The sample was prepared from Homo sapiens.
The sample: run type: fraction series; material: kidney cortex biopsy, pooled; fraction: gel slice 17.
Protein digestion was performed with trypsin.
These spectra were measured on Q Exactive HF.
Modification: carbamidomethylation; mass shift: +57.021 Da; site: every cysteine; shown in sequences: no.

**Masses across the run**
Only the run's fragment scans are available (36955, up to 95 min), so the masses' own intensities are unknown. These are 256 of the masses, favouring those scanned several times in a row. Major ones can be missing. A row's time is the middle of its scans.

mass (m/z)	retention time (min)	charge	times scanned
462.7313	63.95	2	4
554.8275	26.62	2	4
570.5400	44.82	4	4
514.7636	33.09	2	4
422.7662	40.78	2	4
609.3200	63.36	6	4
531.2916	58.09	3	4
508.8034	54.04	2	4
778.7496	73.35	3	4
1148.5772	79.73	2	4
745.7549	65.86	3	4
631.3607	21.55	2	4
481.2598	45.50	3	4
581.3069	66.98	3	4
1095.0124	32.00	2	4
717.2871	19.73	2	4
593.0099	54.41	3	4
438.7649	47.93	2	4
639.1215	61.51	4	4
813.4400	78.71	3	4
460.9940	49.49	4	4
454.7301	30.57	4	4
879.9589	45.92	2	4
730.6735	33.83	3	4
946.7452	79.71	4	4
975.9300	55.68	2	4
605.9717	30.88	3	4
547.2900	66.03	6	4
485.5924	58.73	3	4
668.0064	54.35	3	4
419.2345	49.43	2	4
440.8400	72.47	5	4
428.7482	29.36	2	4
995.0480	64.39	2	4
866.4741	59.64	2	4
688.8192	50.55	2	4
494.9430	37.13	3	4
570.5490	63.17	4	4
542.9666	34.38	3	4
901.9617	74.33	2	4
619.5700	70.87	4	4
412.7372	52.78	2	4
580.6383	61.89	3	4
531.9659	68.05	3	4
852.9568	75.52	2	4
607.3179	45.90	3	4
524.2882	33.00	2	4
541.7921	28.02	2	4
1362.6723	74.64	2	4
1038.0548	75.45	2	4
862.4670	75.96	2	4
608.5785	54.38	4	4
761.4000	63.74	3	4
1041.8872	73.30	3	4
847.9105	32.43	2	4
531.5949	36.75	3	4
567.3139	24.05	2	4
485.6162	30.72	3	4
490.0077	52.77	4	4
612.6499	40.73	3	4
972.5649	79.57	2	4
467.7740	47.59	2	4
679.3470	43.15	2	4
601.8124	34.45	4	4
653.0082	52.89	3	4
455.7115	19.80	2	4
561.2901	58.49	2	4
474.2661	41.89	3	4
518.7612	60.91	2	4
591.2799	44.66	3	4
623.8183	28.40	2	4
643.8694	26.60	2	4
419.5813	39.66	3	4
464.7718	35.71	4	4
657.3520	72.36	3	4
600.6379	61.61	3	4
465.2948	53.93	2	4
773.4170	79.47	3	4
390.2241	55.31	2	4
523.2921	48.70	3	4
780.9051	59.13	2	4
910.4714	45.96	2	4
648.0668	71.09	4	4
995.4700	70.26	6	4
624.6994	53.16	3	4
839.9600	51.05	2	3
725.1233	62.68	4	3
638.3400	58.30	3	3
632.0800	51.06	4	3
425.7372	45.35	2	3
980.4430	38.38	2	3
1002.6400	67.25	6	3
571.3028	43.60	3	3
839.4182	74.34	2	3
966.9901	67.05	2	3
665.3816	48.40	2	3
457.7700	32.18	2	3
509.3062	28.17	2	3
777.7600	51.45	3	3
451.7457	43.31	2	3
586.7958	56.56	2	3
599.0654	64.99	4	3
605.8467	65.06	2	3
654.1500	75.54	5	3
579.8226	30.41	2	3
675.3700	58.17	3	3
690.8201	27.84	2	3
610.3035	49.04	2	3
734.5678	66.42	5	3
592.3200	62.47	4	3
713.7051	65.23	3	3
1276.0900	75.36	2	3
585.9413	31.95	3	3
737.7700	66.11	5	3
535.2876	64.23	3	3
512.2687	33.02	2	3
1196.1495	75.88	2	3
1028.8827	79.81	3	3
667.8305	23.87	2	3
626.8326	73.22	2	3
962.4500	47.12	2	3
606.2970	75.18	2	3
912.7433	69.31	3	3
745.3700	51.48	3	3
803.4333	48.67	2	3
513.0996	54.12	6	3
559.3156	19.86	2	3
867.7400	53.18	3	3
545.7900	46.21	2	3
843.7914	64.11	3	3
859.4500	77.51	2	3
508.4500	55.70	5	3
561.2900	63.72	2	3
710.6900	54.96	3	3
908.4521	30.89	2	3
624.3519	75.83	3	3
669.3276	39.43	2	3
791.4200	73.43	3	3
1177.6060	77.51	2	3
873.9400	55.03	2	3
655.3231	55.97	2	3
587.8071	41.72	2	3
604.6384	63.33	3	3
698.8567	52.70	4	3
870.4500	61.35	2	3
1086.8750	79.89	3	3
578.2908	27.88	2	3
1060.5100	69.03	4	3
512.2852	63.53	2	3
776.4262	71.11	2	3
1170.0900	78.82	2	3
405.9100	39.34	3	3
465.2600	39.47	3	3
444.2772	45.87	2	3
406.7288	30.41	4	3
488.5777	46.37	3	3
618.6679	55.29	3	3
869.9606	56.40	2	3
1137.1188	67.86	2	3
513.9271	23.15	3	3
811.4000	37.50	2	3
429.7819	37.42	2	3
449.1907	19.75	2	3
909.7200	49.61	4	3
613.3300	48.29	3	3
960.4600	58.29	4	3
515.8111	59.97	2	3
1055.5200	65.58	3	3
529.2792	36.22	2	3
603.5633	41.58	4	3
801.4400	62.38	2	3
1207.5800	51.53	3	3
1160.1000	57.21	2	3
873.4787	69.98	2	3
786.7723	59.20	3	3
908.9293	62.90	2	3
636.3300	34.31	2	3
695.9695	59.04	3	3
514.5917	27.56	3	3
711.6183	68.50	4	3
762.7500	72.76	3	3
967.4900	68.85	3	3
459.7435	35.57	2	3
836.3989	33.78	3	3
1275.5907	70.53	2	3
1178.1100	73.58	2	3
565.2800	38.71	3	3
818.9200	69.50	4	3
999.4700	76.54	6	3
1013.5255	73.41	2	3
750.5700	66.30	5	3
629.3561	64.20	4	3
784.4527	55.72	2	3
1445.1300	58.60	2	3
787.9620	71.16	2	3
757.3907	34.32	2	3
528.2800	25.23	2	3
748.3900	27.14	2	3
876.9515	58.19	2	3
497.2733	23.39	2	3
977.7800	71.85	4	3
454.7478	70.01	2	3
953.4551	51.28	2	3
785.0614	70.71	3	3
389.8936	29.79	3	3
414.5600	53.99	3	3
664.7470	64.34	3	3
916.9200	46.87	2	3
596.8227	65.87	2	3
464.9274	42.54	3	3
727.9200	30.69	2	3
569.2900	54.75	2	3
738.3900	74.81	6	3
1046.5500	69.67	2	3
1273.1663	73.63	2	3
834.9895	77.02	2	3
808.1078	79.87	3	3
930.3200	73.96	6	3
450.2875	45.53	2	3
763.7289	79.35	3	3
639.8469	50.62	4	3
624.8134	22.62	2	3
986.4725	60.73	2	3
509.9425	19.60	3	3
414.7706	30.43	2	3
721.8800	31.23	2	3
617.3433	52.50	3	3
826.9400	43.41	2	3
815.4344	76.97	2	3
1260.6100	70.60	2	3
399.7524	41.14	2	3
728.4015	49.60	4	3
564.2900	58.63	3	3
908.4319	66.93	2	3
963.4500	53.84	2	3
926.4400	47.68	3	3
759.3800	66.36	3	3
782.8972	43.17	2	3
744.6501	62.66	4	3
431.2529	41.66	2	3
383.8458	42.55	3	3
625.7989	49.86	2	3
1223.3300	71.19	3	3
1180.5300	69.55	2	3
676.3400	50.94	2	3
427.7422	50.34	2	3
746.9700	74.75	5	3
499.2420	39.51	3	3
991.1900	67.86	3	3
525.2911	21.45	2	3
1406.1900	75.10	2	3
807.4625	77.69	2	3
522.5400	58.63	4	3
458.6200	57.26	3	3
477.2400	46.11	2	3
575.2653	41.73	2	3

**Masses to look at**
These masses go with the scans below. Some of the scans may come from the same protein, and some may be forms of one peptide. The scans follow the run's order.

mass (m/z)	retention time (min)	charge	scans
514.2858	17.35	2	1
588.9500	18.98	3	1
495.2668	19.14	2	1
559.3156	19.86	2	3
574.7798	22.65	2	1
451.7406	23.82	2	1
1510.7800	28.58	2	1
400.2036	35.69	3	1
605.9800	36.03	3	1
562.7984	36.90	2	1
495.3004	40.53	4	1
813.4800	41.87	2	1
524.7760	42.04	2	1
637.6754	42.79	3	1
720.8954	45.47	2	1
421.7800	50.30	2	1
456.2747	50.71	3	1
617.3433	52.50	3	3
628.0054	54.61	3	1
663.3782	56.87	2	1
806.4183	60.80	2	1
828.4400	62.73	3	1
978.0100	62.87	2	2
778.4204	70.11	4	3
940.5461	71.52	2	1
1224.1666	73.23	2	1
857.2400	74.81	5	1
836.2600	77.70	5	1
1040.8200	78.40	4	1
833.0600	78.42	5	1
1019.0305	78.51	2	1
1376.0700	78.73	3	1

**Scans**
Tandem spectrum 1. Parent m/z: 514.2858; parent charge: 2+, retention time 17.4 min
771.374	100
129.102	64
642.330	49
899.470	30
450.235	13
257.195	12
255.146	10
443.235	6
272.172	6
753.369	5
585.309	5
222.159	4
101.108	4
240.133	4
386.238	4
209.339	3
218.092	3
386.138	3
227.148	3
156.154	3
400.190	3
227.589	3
Possible sequences:
1. KKEGAAGNPR (high)
Protein: Adaptin ear-binding coat-associated protein 2 (NECAP2, Q9NVZ3)
Assignments: 272.172 (y2); 443.235 (y4); 585.309 (y6); 642.330 (y7); 771.374 (y8); 899.470 (y9); 450.235 (y9^2); 257.195 (b2); 386.238 (b3); 255.146 (y2-17); 753.369 (y8-18); 101.108 (a1)

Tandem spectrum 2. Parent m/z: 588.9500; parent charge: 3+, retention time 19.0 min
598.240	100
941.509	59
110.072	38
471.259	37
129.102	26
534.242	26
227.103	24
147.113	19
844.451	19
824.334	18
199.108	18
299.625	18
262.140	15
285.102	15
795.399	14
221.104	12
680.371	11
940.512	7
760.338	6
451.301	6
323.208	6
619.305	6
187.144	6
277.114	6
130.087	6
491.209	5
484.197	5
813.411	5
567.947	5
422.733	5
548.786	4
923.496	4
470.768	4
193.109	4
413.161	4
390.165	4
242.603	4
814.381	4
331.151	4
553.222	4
Possible sequences:
1. HM[Oxidation]QANPEPPKKNN[Deamidated]DK (medium)
2. HM[Oxidation]QANPEPPKKN[Deamidated]NDK (very low)
Protein: Ras suppressor protein 1 (RSU1, Q15404)
Assignments for the leading candidate: 147.113 (y1); 262.140 (y2); 491.209 (y4); 619.305 (y5); 844.451 (y7); 422.733 (y7^2); 941.509 (y8); 471.259 (y8^2); 814.381 (y14^2); 285.102 (b2); 413.161 (b3); 484.197 (b4); 242.603 (b4^2); 598.240 (b5); 299.625 (b5^2); 824.334 (b7); 129.102 (y1-18); 130.087 (y1-17); 923.496 (y8-18); 221.104 (b2-64); 534.242 (b5-64); 760.338 (b7-64); 199.108 (internal-PE-28); 227.103 (internal-PE); 323.208 (internal-PPK); 451.301 (internal-PPKK); 680.371 (internal-PPKKNN[Deamidated]); 110.072 (immonium H)

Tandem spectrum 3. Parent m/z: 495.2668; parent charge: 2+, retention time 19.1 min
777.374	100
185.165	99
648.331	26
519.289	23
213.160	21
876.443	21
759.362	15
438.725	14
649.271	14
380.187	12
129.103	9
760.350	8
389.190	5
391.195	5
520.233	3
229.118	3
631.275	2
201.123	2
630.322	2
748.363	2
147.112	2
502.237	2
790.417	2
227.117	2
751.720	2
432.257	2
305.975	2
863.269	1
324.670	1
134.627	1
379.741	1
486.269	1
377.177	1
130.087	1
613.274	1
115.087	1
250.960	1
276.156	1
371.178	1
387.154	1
Possible sequences:
1. LVEESREK (high)
Protein: Ras suppressor protein 1 (RSU1, Q15404)
Assignments: 147.112 (y1); 276.156 (y2); 432.257 (y3); 519.289 (y4); 648.331 (y5); 324.670 (y5^2); 777.374 (y6); 389.190 (y6^2); 876.443 (y7); 438.725 (y7^2); 213.160 (b2); 129.103 (y1-18); 130.087 (y1-17); 630.322 (y5-18); 759.362 (y6-18); 760.350 (y6-17); 380.187 (y6-18^2); 185.165 (a2); 201.123 (internal-VE-28); 229.118 (internal-VE)

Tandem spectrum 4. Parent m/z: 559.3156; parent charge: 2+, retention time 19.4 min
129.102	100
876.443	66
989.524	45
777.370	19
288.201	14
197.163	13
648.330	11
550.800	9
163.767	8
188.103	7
Compared with scan 3, the neutral mass is about 128.10 Da heavier. The peaks in common include that scan's y5, y6 and y7.
Possible sequences:
1. KLVEESREK (high)
Protein: Ras suppressor protein 1 (RSU1, Q15404)
Assignments: 648.330 (y5); 777.370 (y6); 876.443 (y7); 989.524 (y8); 129.102 (y1-18); 550.800 (prec-17^2)

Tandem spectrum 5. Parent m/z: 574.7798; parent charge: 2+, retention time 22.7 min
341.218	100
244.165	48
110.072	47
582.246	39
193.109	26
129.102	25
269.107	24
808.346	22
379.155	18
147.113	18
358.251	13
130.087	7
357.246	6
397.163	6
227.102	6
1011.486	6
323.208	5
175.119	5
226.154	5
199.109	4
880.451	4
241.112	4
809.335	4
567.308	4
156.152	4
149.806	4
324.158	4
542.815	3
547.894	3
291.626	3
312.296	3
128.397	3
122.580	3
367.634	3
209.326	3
Possible sequences:
1. HMQANPEPPK (high)
Protein: Ras suppressor protein 1 (RSU1, Q15404)
Assignments: 147.113 (y1); 244.165 (y2); 341.218 (y3); 567.308 (y5); 880.451 (y8); 1011.486 (y9); 269.107 (b2); 397.163 (b3); 582.246 (b5); 291.626 (b5^2); 808.346 (b7); 129.102 (y1-18); 130.087 (y1-17); 226.154 (y2-18); 323.208 (y3-18); 379.155 (b3-18); 241.112 (a2); 199.109 (internal-PE-28); 227.102 (internal-PE); 110.072 (immonium H)

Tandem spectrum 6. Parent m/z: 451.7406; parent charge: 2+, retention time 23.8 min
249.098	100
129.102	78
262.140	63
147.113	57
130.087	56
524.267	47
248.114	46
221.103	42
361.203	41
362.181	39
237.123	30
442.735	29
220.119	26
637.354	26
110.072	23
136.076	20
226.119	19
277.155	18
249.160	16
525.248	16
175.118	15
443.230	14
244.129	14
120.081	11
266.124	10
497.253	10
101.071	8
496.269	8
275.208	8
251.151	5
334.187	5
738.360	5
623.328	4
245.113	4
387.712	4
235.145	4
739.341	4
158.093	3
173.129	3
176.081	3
Possible sequences:
1. QHLYVDK (high)
Protein: Succinate--CoA ligase [ADP/GDP-forming] subunit alpha, mitochondrial (SUCLG1, P53597)
Assignments: 147.113 (y1); 262.140 (y2); 361.203 (y3); 524.267 (y4); 637.354 (y5); 387.712 (y6^2); 266.124 (b2); 129.102 (y1-18); 130.087 (y1-17); 244.129 (y2-18); 245.113 (y2-17); 248.114 (b2-18); 249.098 (b2-17); 362.181 (b3-17); 525.248 (b4-17); 623.328 (b5-18); 738.360 (b6-18); 739.341 (b6-17); 101.071 (a1); 442.735 (prec-18^2); 443.230 (prec-17^2); 249.160 (internal-LY-28); 251.151 (internal-HL); 277.155 (internal-LY); 110.072 (immonium H); 136.076 (immonium Y)

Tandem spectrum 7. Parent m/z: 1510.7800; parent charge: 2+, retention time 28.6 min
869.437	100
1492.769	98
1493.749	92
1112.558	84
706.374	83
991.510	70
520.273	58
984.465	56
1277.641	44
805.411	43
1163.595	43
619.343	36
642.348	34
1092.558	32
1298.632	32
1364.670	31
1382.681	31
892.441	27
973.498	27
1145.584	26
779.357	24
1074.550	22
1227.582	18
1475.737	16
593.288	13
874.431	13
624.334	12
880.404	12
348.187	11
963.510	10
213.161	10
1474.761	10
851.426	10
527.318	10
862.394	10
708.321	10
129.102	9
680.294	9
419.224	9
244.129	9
Possible sequences:
1. NQLLLEFSFWNEPVPRSGPNIYELR at M+2 (very low)
Protein: Protein NipSnap homolog 2 (NIPSNAP2, O75323), if the peptide is right
Assignments: 1092.558 (b9); 1163.595 (b20^2); 805.411 (y14-17^2); 1145.584 (y19-18^2); 1074.550 (b9-18)

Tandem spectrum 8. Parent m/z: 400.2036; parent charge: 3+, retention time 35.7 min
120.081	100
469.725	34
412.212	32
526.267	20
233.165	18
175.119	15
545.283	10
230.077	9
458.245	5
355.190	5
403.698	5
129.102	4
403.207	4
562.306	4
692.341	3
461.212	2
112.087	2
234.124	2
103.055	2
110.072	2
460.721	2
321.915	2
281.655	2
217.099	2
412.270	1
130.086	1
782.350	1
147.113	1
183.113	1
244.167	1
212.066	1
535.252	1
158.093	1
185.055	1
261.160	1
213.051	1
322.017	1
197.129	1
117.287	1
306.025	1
Possible sequences:
1. FLDNFSSGRR (high)
Protein: Phosphopantothenate--cysteine ligase (PPCS, Q9HAB8)
Assignments: 175.119 (y1); 562.306 (y5); 281.655 (y5^2); 355.190 (y6^2); 412.212 (y7^2); 469.725 (y8^2); 526.267 (y9^2); 261.160 (b2); 158.093 (y1-17); 458.245 (y4-17); 545.283 (y5-17); 692.341 (y6-17); 403.207 (y7-18^2); 403.698 (y7-17^2); 460.721 (y8-18^2); 461.212 (y8-17^2); 233.165 (a2); 230.077 (internal-DN); 112.087 (immonium R-17); 120.081 (immonium F)

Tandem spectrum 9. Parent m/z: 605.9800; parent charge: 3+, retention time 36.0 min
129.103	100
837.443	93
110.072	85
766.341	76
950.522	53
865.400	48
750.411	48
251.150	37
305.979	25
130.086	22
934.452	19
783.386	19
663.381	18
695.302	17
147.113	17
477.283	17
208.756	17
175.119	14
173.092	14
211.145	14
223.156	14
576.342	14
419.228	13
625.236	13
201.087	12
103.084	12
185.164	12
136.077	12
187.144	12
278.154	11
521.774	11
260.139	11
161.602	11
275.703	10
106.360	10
Possible sequences:
1. LHEDAEAVLSSSVSSKR at M+1 (high)
Protein: Mitochondrial coenzyme A transporter SLC25A42 (SLC25A42, Q86VD7)
Assignments: 175.119 (y1); 477.283 (y4); 576.342 (y5); 663.381 (y6); 750.411 (y7); 837.443 (y8); 419.228 (y8^2); 950.522 (y9); 251.150 (b2); 695.302 (b6); 766.341 (b7); 865.400 (b8); 223.156 (a2); 173.092 (internal-AE-28); 201.087 (internal-AE); 110.072 (immonium H)

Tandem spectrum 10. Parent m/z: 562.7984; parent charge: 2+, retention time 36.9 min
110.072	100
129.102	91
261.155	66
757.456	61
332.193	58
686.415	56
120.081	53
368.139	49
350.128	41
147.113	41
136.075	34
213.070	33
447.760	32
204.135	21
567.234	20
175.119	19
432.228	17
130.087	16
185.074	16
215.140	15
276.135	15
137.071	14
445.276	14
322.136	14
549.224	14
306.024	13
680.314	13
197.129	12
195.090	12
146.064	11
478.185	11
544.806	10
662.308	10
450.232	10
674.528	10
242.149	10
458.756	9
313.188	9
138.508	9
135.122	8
Possible sequences:
1. [Delta:H(2)C(2)]-M[Oxidation]GHAGAIIAGGK (medium)
Protein: Succinate--CoA ligase [ADP/GDP-forming] subunit alpha, mitochondrial (SUCLG1, P53597), if the peptide is right
Assignments: 147.113 (y1); 204.135 (y2); 261.155 (y3); 332.193 (y4); 445.276 (y5); 686.415 (y8); 757.456 (y9); 447.760 (y10^2); 368.139 (b3); 567.234 (b6); 680.314 (b7); 129.102 (y1-18); 130.087 (y1-17); 213.070 (b2-18); 350.128 (b3-18); 478.185 (b5-18); 549.224 (b6-18); 662.308 (b7-18); 146.064 (a1); 195.090 (internal-GH); 242.149 (internal-GAI); 313.188 (internal-AGAI); 110.072 (immonium H)

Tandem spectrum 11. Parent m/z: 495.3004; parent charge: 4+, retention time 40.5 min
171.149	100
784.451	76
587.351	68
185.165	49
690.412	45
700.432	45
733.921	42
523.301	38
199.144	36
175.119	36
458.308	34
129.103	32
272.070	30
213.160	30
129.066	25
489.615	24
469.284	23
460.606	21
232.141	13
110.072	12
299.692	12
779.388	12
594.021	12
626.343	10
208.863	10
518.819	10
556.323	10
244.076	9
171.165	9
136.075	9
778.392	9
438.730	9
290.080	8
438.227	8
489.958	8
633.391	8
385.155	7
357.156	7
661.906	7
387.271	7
Possible sequences:
1. VVLVTSGGTKVPLEARPVR (high)
Protein: Phosphopantothenate--cysteine ligase (PPCS, Q9HAB8)
Assignments: 175.119 (y1); 299.692 (y5^2); 469.284 (y8^2); 518.819 (y9^2); 633.391 (y11^2); 661.906 (y12^2); 690.412 (y13^2); 460.606 (y13^3); 733.921 (y14^2); 489.615 (y14^3); 784.451 (y15^2); 523.301 (y15^3); 556.323 (y16^3); 594.021 (y17^3); 199.144 (b2); 171.149 (a2); 185.165 (internal-VL-28); 213.160 (internal-VL)

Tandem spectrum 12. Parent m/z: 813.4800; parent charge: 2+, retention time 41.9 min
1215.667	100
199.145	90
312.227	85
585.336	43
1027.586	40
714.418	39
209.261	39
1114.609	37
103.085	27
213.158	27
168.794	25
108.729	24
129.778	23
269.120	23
Possible sequences:
1. VVLVTSGGTKVPLEAR (fairly high)
Protein: Phosphopantothenate--cysteine ligase (PPCS, Q9HAB8)
Assignments: 585.336 (y5); 1027.586 (y10); 1114.609 (y11); 1215.667 (y12); 714.418 (y14^2); 199.145 (b2); 312.227 (b3); 213.158 (internal-VL)

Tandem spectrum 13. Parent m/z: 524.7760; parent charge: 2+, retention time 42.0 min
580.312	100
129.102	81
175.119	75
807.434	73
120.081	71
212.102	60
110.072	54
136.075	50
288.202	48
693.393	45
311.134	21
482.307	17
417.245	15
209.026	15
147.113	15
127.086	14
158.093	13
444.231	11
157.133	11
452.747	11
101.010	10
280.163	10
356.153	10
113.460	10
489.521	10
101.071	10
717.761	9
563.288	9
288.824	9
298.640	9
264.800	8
Possible sequences:
1. SGPNIYELR (high)
Protein: Protein NipSnap homolog 2 (NIPSNAP2, O75323)
Assignments: 175.119 (y1); 288.202 (y2); 417.245 (y3); 580.312 (y4); 693.393 (y5); 807.434 (y6); 452.747 (y7^2); 356.153 (b4); 158.093 (y1-17); 444.231 (y7-17^2); 212.102 (internal-PN); 136.075 (immonium Y)

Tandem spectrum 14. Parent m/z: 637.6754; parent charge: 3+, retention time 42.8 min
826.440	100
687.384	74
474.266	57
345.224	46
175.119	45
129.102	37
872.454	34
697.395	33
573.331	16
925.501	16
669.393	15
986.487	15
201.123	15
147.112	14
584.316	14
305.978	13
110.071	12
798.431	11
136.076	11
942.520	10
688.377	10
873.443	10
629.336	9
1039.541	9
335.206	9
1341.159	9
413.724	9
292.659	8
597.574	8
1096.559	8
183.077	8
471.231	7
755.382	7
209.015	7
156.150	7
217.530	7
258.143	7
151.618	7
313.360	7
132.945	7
Possible sequences:
1. AQDRLIEVNGQNVEGLR (high)
Protein: Na(+)/H(+) exchange regulatory cofactor NHE-RF2 (NHERF2, Q15599)
Assignments: 175.119 (y1); 345.224 (y3); 474.266 (y4); 573.331 (y5); 687.384 (y6); 872.454 (y8); 986.487 (y9); 471.231 (b4); 584.316 (b5); 292.659 (b5^2); 697.395 (b6); 826.440 (b7); 413.724 (b7^2); 925.501 (b8); 1039.541 (b9); 1096.559 (b10); 183.077 (b2-17)

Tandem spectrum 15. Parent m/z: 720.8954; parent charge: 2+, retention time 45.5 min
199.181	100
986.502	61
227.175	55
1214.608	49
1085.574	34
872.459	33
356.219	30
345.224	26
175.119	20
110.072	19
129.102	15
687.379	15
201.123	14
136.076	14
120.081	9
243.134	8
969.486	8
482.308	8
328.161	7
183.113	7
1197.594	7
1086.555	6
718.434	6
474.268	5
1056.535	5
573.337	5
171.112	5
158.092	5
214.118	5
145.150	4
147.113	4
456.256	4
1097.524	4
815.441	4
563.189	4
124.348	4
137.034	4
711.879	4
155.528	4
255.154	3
Relative to scan 14, the neutral mass is about 470.23 Da lighter. Recurring here: scan 14's y1, y3, y4, y5, y6, y8 and y9. Moved by the same mass: scan 14's b7 to 356.219 (b3 here).
Possible sequences:
1. LIEVNGQNVEGLR (high)
Protein: Na(+)/H(+) exchange regulatory cofactor NHE-RF2 (NHERF2, Q15599)
Assignments: 175.119 (y1); 345.224 (y3); 474.268 (y4); 573.337 (y5); 687.379 (y6); 815.441 (y7); 872.459 (y8); 986.502 (y9); 1085.574 (y10); 1214.608 (y11); 227.175 (b2); 356.219 (b3); 158.092 (y1-17); 456.256 (y4-18); 969.486 (y9-17); 1197.594 (y11-17); 199.181 (a2); 171.112 (internal-GL); 214.118 (internal-VN); 243.134 (internal-IE)

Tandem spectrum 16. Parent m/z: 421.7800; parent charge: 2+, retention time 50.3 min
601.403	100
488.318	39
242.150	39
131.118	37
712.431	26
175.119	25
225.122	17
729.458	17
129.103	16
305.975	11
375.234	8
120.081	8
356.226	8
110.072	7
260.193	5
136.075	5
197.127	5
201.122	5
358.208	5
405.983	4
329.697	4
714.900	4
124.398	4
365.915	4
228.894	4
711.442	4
Possible sequences:
1. LQILSLR (fairly high)
Protein: Ras suppressor protein 1 (RSU1, Q15404)
Assignments: 175.119 (y1); 375.234 (y3); 488.318 (y4); 601.403 (y5); 729.458 (y6); 242.150 (b2); 358.208 (y3-17); 712.431 (y6-17); 356.226 (y6-18^2); 225.122 (b2-17); 201.122 (internal-LS)

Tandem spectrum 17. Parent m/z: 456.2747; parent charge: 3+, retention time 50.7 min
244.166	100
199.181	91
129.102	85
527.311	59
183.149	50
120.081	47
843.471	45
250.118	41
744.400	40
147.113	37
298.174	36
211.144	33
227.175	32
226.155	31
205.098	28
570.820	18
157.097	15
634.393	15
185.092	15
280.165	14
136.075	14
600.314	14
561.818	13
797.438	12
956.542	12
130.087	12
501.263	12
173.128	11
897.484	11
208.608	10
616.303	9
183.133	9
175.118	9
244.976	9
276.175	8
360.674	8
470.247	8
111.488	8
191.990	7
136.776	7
Possible sequences:
1. LLSPLVKDWAPK (high)
Protein: Phosphopantothenate--cysteine ligase (PPCS, Q9HAB8)
Assignments: 147.113 (y1); 244.166 (y2); 616.303 (y5); 744.400 (y6); 843.471 (y7); 956.542 (y8); 527.311 (y9^2); 570.820 (y10^2); 227.175 (b2); 129.102 (y1-18); 130.087 (y1-17); 226.155 (y2-18); 298.174 (y3-17); 561.818 (y10-18^2); 199.181 (a2); 157.097 (internal-SP-28); 183.149 (internal-PL-28); 185.092 (internal-SP); 211.144 (internal-PL)

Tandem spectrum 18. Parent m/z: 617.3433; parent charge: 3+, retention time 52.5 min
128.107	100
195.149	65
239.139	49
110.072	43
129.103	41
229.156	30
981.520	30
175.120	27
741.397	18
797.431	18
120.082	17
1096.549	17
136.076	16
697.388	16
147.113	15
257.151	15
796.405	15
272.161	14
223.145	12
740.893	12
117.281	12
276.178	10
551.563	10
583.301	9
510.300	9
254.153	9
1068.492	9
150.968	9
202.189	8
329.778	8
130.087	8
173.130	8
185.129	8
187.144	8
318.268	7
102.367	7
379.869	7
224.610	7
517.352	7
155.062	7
Possible sequences: none found

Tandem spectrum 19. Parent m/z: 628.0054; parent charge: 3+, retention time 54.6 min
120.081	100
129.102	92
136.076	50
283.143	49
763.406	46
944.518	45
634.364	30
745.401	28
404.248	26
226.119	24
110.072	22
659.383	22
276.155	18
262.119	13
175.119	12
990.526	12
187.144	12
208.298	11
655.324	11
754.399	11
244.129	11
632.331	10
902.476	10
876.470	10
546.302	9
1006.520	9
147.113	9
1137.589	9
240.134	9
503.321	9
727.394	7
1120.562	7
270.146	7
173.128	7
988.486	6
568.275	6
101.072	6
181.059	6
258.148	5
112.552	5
Possible sequences:
1. DKTLSSIFNIEMVKEK (high)
Protein: ATP synthase mitochondrial F1 complex assembly factor 1 (ATPAF1, Q5TC12)
Assignments: 147.113 (y1); 276.155 (y2); 404.248 (y3); 503.321 (y4); 634.364 (y5); 763.406 (y6); 876.470 (y7); 990.526 (y8); 1137.589 (y9); 244.129 (b2); 632.331 (b6); 745.401 (b7); 1006.520 (b9); 129.102 (y1-18); 258.148 (y2-18); 1120.562 (y9-17); 226.119 (b2-18); 727.394 (b7-18); 262.119 (internal-FN); 120.081 (immonium F)

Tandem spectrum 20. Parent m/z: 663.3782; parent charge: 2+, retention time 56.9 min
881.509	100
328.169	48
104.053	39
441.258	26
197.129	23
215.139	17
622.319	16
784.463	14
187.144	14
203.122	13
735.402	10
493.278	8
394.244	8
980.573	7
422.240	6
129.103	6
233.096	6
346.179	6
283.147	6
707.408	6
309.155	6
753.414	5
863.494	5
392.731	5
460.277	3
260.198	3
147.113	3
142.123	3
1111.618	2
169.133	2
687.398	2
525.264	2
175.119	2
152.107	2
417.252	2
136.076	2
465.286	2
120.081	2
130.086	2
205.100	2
Possible sequences:
1. LTMVPPNIAELK (high)
Protein: Ras suppressor protein 1 (RSU1, Q15404)
Assignments: 147.113 (y1); 260.198 (y2); 460.277 (y4); 687.398 (y6); 784.463 (y7); 392.731 (y7^2); 881.509 (y8); 441.258 (y8^2); 980.573 (y9); 1111.618 (y10); 215.139 (b2); 346.179 (b3); 129.103 (y1-18); 130.086 (y1-17); 863.494 (y8-18); 197.129 (b2-18); 328.169 (b3-18); 187.144 (a2); 205.100 (internal-TM-28); 233.096 (internal-TM); 309.155 (internal-PPN); 422.240 (internal-PPNI); 493.278 (internal-PPNIA); 525.264 (internal-PNIAE); 622.319 (internal-PPNIAE); 104.053 (immonium M)

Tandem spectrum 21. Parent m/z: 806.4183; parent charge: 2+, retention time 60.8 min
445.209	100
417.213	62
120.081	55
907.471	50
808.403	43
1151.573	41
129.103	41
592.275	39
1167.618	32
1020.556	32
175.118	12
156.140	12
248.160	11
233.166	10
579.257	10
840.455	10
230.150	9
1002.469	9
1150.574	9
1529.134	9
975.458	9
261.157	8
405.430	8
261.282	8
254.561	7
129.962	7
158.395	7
Possible sequences:
1. [Gln->pyro-Glu]-QSFVFIVTKDSETK (fairly high)
Protein: Phosphopantothenate--cysteine ligase (PPCS, Q9HAB8)
Assignments: 248.160 (y2); 579.257 (y5); 808.403 (y7); 907.471 (y8); 1020.556 (y9); 1167.618 (y10); 445.209 (b4); 592.275 (b5); 129.103 (y1-18); 230.150 (y2-18); 417.213 (a4); 233.166 (internal-FI-28); 261.157 (internal-FI); 120.081 (immonium F)

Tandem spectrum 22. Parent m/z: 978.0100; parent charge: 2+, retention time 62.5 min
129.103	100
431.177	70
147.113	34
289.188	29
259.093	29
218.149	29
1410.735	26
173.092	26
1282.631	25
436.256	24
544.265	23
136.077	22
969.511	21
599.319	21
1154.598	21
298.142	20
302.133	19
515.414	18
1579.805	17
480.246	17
Possible sequences:
1. TAEEIKQIWQQYFAAK at M+1 (high)
Protein: ATP synthase mitochondrial F1 complex assembly factor 1 (ATPAF1, Q5TC12)
Assignments: 147.113 (y1); 218.149 (y2); 289.188 (y3); 436.256 (y4); 599.319 (y5); 1154.598 (y9); 173.092 (b2); 302.133 (b3); 431.177 (b4); 544.265 (b5); 129.103 (y1-18); 259.093 (internal-EE); 136.077 (immonium Y)

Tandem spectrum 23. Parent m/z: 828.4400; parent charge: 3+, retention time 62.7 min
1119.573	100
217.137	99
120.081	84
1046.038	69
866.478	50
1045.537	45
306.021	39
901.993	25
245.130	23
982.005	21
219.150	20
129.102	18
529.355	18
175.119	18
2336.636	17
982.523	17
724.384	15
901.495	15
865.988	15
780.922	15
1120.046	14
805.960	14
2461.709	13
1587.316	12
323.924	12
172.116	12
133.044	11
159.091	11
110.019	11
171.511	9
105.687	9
Possible sequences:
1. MIFGACAGLIGQSASYPLDVVRR at M+2 (fairly high)
Protein: Mitochondrial coenzyme A transporter SLC25A42 (SLC25A42, Q86VD7)
Assignments: 175.119 (y1); 529.355 (y4); 724.384 (y13^2); 780.922 (y14^2); 865.988 (y16^2); 901.495 (y17^2); 1045.537 (y20^2); 245.130 (b2); 217.137 (a2); 120.081 (immonium F); 133.044 (immonium C(cam)); 901.993 (y17^2 M+1); 1046.038 (y20^2 M+1)

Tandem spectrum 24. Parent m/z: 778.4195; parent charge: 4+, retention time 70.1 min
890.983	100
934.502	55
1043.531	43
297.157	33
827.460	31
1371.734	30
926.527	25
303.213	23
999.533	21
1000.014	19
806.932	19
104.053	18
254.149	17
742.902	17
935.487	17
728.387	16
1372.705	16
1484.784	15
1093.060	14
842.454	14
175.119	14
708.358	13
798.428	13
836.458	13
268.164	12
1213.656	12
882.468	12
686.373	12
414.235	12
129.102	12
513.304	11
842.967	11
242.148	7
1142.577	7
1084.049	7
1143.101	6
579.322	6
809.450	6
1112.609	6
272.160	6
Possible sequences:
1. ISALQSAGVVVSMSPAQLGTTIYKEFEKR (high)
Protein: Succinate--CoA ligase [ADP/GDP-forming] subunit alpha, mitochondrial (SUCLG1, P53597)
Assignments: 175.119 (y1); 303.213 (y2); 579.322 (y4); 708.358 (y5); 836.458 (y6); 999.533 (y7); 1112.609 (y8); 1213.656 (y9); 1371.734 (y11); 686.373 (y11^2); 1484.784 (y12); 742.902 (y12^2); 806.932 (y13^2); 842.454 (y14^2); 890.983 (y15^2); 934.502 (y16^2); 1000.014 (y17^2); 1043.531 (y18^2); 1093.060 (y19^2); 272.160 (b3); 513.304 (b5); 728.387 (b8); 827.460 (b9); 926.527 (b10); 798.428 (y13-17^2); 882.468 (y15-17^2); 1084.049 (y19-18^2); 254.149 (b3-18); 809.450 (b9-18); 242.148 (internal-LQ); 297.157 (internal-PAQ); 104.053 (immonium M)

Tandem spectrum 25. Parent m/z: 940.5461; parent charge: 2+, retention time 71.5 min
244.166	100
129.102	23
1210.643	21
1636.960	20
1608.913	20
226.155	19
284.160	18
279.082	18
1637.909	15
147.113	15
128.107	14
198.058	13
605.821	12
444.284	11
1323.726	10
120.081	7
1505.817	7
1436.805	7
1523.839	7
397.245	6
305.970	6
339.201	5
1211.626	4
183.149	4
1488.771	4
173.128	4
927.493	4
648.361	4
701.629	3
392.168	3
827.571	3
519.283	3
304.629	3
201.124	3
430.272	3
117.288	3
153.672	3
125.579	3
Possible sequences:
1. [Acetyl]-LQILSLRDNDLISLPK (fairly high)
Protein: Ras suppressor protein 1 (RSU1, Q15404)
Assignments: 147.113 (y1); 244.166 (y2); 444.284 (y4); 284.160 (b2); 397.245 (b3); 1210.643 (b10); 605.821 (b10^2); 1323.726 (b11); 1436.805 (b12); 1523.839 (b13); 129.102 (y1-18); 226.155 (y2-18); 128.107 (a1); 173.128 (internal-LS-28); 201.124 (internal-LS)

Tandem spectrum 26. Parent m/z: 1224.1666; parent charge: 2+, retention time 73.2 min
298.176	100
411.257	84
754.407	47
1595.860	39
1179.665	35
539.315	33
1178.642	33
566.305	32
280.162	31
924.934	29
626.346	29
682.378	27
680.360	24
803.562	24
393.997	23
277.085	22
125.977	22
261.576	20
Possible sequences:
1. [Delta:H(2)C(2)]-ISALQSAGVVVSMSPAQLGTTIYK (low)
Protein: Succinate--CoA ligase [ADP/GDP-forming] subunit alpha, mitochondrial (SUCLG1, P53597), if the peptide is right
Assignments: 682.378 (y6); 1178.642 (y11); 298.176 (b3); 411.257 (b4); 539.315 (b5); 626.346 (b6); 754.407 (b8); 280.162 (b3-18); 680.360 (b7-17)

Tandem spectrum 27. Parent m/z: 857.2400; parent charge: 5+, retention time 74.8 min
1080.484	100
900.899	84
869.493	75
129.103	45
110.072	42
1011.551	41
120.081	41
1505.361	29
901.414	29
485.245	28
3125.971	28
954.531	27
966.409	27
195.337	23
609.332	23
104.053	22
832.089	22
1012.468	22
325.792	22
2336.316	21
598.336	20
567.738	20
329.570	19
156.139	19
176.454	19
Possible sequences:
1. EKNQPEVDMSDRGISNMLDVNGLFTLSHITQLVLSHNK at M+2 (low)
2. EKNQPEVDMSDRGISNMLDVN[Deamidated]GLFTLSHITQLVLSHNK at M+1 (very low)
Protein: Ras suppressor protein 1 (RSU1, Q15404), if the peptide is right
Assignments for the leading candidate: 485.245 (y4); 598.336 (y5); 869.493 (y15^2); 954.531 (y17^2); 1011.551 (y18^2); 900.899 (b16^2); 1080.484 (b19^2); 129.103 (y1-18); 104.053 (immonium M); 110.072 (immonium H); 120.081 (immonium F)

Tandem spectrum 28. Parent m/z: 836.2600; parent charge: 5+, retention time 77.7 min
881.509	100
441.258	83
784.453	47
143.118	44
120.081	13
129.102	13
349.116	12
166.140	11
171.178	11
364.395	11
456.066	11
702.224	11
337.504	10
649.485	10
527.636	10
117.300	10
Possible sequences:
1. GISNMLDVNGLFTLSHITQLVLSHNKLTM[Oxidation]VPPNIAELK at M+3 (very low)
2. GISNM[Oxidation]LDVNGLFTLSHITQLVLSHNKLTMVPPNIAELK at M+3 (very low)
3. GISNM[Oxidation]LDVN[Deamidated]GLFTLSHITQLVLSHNKLTMVPPNIAELK at M+2 (very low)
Protein: Ras suppressor protein 1 (RSU1, Q15404), if the peptide is right
Assignments for the leading candidate: 784.453 (y7); 881.509 (y8); 441.258 (y8^2); 129.102 (y1-18); 143.118 (a2); 120.081 (immonium F)

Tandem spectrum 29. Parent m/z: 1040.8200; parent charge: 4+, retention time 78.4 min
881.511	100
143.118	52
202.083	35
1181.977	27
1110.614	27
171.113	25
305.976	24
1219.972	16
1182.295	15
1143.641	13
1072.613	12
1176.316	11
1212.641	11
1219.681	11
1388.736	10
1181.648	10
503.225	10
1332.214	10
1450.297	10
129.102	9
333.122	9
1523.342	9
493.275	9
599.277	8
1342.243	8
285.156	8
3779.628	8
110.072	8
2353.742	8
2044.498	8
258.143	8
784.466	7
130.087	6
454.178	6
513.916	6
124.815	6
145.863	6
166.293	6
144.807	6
Possible sequences:
1. GISNMLDVNGLFTLSHITQLVLSHNKLTMVPPNIAELK at M+2 (very low)
2. GISNMLDVN[Deamidated]GLFTLSHITQLVLSHNKLTMVPPNIAELK at M+1 (very low)
3. GISNMLDVNGLFTLSHITQLVLSHN[Deamidated]KLTMVPPNIAELK at M+1 (very low)
Protein: Ras suppressor protein 1 (RSU1, Q15404), if the peptide is right
Assignments for the leading candidate: 784.466 (y7); 881.511 (y8); 1342.243 (y24^2); 1181.648 (y32^3); 171.113 (b2); 258.143 (b3); 503.225 (b5); 129.102 (y1-18); 130.087 (y1-17); 599.277 (b6-17); 143.118 (a2); 202.083 (internal-SN); 285.156 (internal-NGL); 333.122 (internal-SNM); 493.275 (internal-PPNIA); 110.072 (immonium H); 1181.977 (y32^3 M+1)

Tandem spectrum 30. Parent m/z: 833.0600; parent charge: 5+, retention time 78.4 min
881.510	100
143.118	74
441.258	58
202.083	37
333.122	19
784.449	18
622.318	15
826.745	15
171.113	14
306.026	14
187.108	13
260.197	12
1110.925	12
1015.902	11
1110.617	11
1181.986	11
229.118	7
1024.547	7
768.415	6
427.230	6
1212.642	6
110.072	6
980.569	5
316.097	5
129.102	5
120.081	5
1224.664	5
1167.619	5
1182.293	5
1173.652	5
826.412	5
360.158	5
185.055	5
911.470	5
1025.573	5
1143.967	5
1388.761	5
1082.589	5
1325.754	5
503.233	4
Possible sequences:
1. GISNMLDVNGLFTLSHITQLVLSHNKLTMVPPNIAELK at M+3 (very low)
2. GISNMLDVN[Deamidated]GLFTLSHITQLVLSHNKLTMVPPNIAELK at M+2 (very low)
Protein: Ras suppressor protein 1 (RSU1, Q15404), if the peptide is right
Assignments for the leading candidate: 260.197 (y2); 784.449 (y7); 881.510 (y8); 441.258 (y8^2); 980.569 (y9); 1212.642 (y11); 1325.754 (y12); 1173.652 (y21^2); 171.113 (b2); 503.233 (b5); 129.102 (y1-18); 143.118 (a2); 202.083 (internal-SN); 229.118 (internal-LD); 333.122 (internal-SNM); 360.158 (internal-MLD); 622.318 (internal-PPNIAE); 110.072 (immonium H); 120.081 (immonium F)

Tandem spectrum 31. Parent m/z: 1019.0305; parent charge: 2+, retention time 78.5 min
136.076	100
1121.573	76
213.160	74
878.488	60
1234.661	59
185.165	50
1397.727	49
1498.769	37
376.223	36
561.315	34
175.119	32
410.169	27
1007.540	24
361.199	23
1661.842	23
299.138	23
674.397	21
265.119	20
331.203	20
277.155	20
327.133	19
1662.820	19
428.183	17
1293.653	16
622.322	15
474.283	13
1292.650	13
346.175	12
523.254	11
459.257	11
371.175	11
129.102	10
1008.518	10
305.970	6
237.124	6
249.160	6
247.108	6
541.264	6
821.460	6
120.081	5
Possible sequences:
1. VLYYTYLNEGFLSLWR (high)
Protein: Mitochondrial coenzyme A transporter SLC25A42 (SLC25A42, Q86VD7)
Assignments: 175.119 (y1); 361.199 (y2); 474.283 (y3); 561.315 (y4); 674.397 (y5); 821.460 (y6); 878.488 (y7); 1007.540 (y8); 1121.573 (y9); 1234.661 (y10); 1397.727 (y11); 1498.769 (y12); 1661.842 (y13); 213.160 (b2); 376.223 (b3); 622.322 (b5-18); 185.165 (a2); 237.124 (internal-YT-28); 247.108 (internal-YT-18); 249.160 (internal-LY-28); 265.119 (internal-YT); 277.155 (internal-LY); 299.138 (internal-YY-28); 327.133 (internal-YY); 410.169 (internal-YYT-18); 428.183 (internal-YYT); 541.264 (internal-LYYT); 120.081 (immonium F); 136.076 (immonium Y)

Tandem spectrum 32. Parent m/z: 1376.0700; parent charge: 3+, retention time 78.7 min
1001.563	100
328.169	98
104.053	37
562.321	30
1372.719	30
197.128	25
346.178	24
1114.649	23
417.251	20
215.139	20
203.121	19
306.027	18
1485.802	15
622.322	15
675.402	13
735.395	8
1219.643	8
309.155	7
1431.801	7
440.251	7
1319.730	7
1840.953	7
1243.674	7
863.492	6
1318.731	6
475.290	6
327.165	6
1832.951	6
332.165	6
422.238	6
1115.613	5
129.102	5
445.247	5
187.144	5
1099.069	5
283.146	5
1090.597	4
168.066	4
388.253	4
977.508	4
Possible sequences:
1. LTMVPPNIAELKNLEVLNFFNNQIEELPTQISSLQK at M+1 (low)
2. LTMVPPNIAELKNLEVLN[Deamidated]FFNNQIEELPTQISSLQK (very low)
3. LTMVPPNIAELKN[Deamidated]LEVLNFFNNQIEELPTQISSLQK (very low)
4. LTMVPPN[Deamidated]IAELKNLEVLNFFNNQIEELPTQISSLQK (very low)
Protein: Ras suppressor protein 1 (RSU1, Q15404), if the peptide is right
Assignments for the leading candidate: 388.253 (y3); 475.290 (y4); 562.321 (y5); 675.402 (y6); 1001.563 (y9); 1114.649 (y10); 1243.674 (y11); 1372.719 (y12); 1485.802 (y13); 1840.953 (y32^2); 215.139 (b2); 346.178 (b3); 445.247 (b4); 129.102 (y1-18); 197.128 (b2-18); 328.169 (b3-18); 735.395 (b7-18); 187.144 (a2); 417.251 (a4); 309.155 (internal-PPN); 327.165 (internal-PTQ); 332.165 (internal-TMV); 422.238 (internal-PPNI); 440.251 (internal-LPTQ); 622.322 (internal-PPNIAE); 104.053 (immonium M)

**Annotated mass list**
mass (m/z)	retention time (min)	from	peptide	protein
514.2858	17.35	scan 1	KKEGAAGNPR	NECAP2
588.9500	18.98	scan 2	HM[Oxidation]QANPEPPKKNN[Deamidated]DK (site uncertain)	RSU1
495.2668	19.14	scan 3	LVEESREK	RSU1
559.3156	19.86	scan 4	KLVEESREK	RSU1
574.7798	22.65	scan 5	HMQANPEPPK	RSU1
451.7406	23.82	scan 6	QHLYVDK	SUCLG1
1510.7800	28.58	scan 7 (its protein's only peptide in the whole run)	NQLLLEFSFWNEPVPRSGPNIYELR at M+2 (only a guess)	NIPSNAP2, if the peptide is right (rests on one peptide)
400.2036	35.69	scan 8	FLDNFSSGRR	PPCS
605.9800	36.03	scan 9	LHEDAEAVLSSSVSSKR at M+1	SLC25A42
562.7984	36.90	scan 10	[Delta:H(2)C(2)]-M[Oxidation]GHAGAIIAGGK (uncertain)	SUCLG1, if the peptide is right
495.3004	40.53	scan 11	VVLVTSGGTKVPLEARPVR	PPCS
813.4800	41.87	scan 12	VVLVTSGGTKVPLEAR	PPCS
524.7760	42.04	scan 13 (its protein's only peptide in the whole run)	SGPNIYELR	NIPSNAP2 (rests on one peptide)
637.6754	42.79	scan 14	AQDRLIEVNGQNVEGLR	NHERF2
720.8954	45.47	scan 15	LIEVNGQNVEGLR	NHERF2
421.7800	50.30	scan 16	LQILSLR	RSU1
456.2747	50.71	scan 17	LLSPLVKDWAPK	PPCS
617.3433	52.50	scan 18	no label	-
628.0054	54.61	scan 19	DKTLSSIFNIEMVKEK	ATPAF1
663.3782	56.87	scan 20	LTMVPPNIAELK	RSU1
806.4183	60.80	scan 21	[Gln->pyro-Glu]-QSFVFIVTKDSETK	PPCS
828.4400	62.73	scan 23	MIFGACAGLIGQSASYPLDVVRR at M+2	SLC25A42
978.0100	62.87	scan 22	TAEEIKQIWQQYFAAK at M+1	ATPAF1
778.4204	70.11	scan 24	ISALQSAGVVVSMSPAQLGTTIYKEFEKR	SUCLG1
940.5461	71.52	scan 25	[Acetyl]-LQILSLRDNDLISLPK	RSU1
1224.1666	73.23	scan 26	[Delta:H(2)C(2)]-ISALQSAGVVVSMSPAQLGTTIYK (only a guess)	SUCLG1, if the peptide is right
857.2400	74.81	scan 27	EKNQPEVDMSDRGISNMLDVNGLFTLSHITQLVLSHNK at M+2 (uncertain)	RSU1, if the peptide is right
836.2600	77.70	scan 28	GISNMLDVNGLFTLSHITQLVLSHNKLTM[Oxidation]VPPNIAELK at M+3 (only a guess)	RSU1, if the peptide is right
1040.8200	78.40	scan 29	GISNMLDVNGLFTLSHITQLVLSHNKLTMVPPNIAELK at M+2 (only a guess)	RSU1, if the peptide is right
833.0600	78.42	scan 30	GISNMLDVNGLFTLSHITQLVLSHNKLTMVPPNIAELK at M+3 (only a guess)	RSU1, if the peptide is right
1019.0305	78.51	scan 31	VLYYTYLNEGFLSLWR	SLC25A42
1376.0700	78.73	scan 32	LTMVPPNIAELKNLEVLNFFNNQIEELPTQISSLQK at M+1 (uncertain)	RSU1, if the peptide is right

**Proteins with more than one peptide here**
- Scans 2, 3, 4, 5, 16, 20 and 25: 7 peptides of Ras suppressor protein 1 (RSU1, Q15404). These scans cover residues 7-15, 52-63, 159-174 and 249-263 of its 277 residues. Scans 27, 28, 29, 30 and 32 may belong here too.
- Scans 6 and 24: 2 peptides of Succinate--CoA ligase [ADP/GDP-forming] subunit alpha, mitochondrial (SUCLG1, P53597). These scans cover residues 48-54 and 315-343 of its 346 residues. Scans 10 and 26 may belong here too.
- Scans 8, 11, 12, 17 and 21: 5 peptides of Phosphopantothenate--cysteine ligase (PPCS, Q9HAB8). These scans cover residues 37-65, 213-224 and 264-277 of its 311 residues.
- Scans 9, 23 and 31: 3 peptides of Mitochondrial coenzyme A transporter SLC25A42 (SLC25A42, Q86VD7). These scans cover residues 12-28, 76-91 and 230-252 of its 318 residues.
- Scans 14 and 15: 2 peptides of Na(+)/H(+) exchange regulatory cofactor NHE-RF2 (NHERF2, Q15599). These scans cover residues 192-208 of its 337 residues.
- Scans 19 and 22: 2 peptides of ATP synthase mitochondrial F1 complex assembly factor 1 (ATPAF1, Q5TC12). These scans cover residues 141-172 of its 328 residues.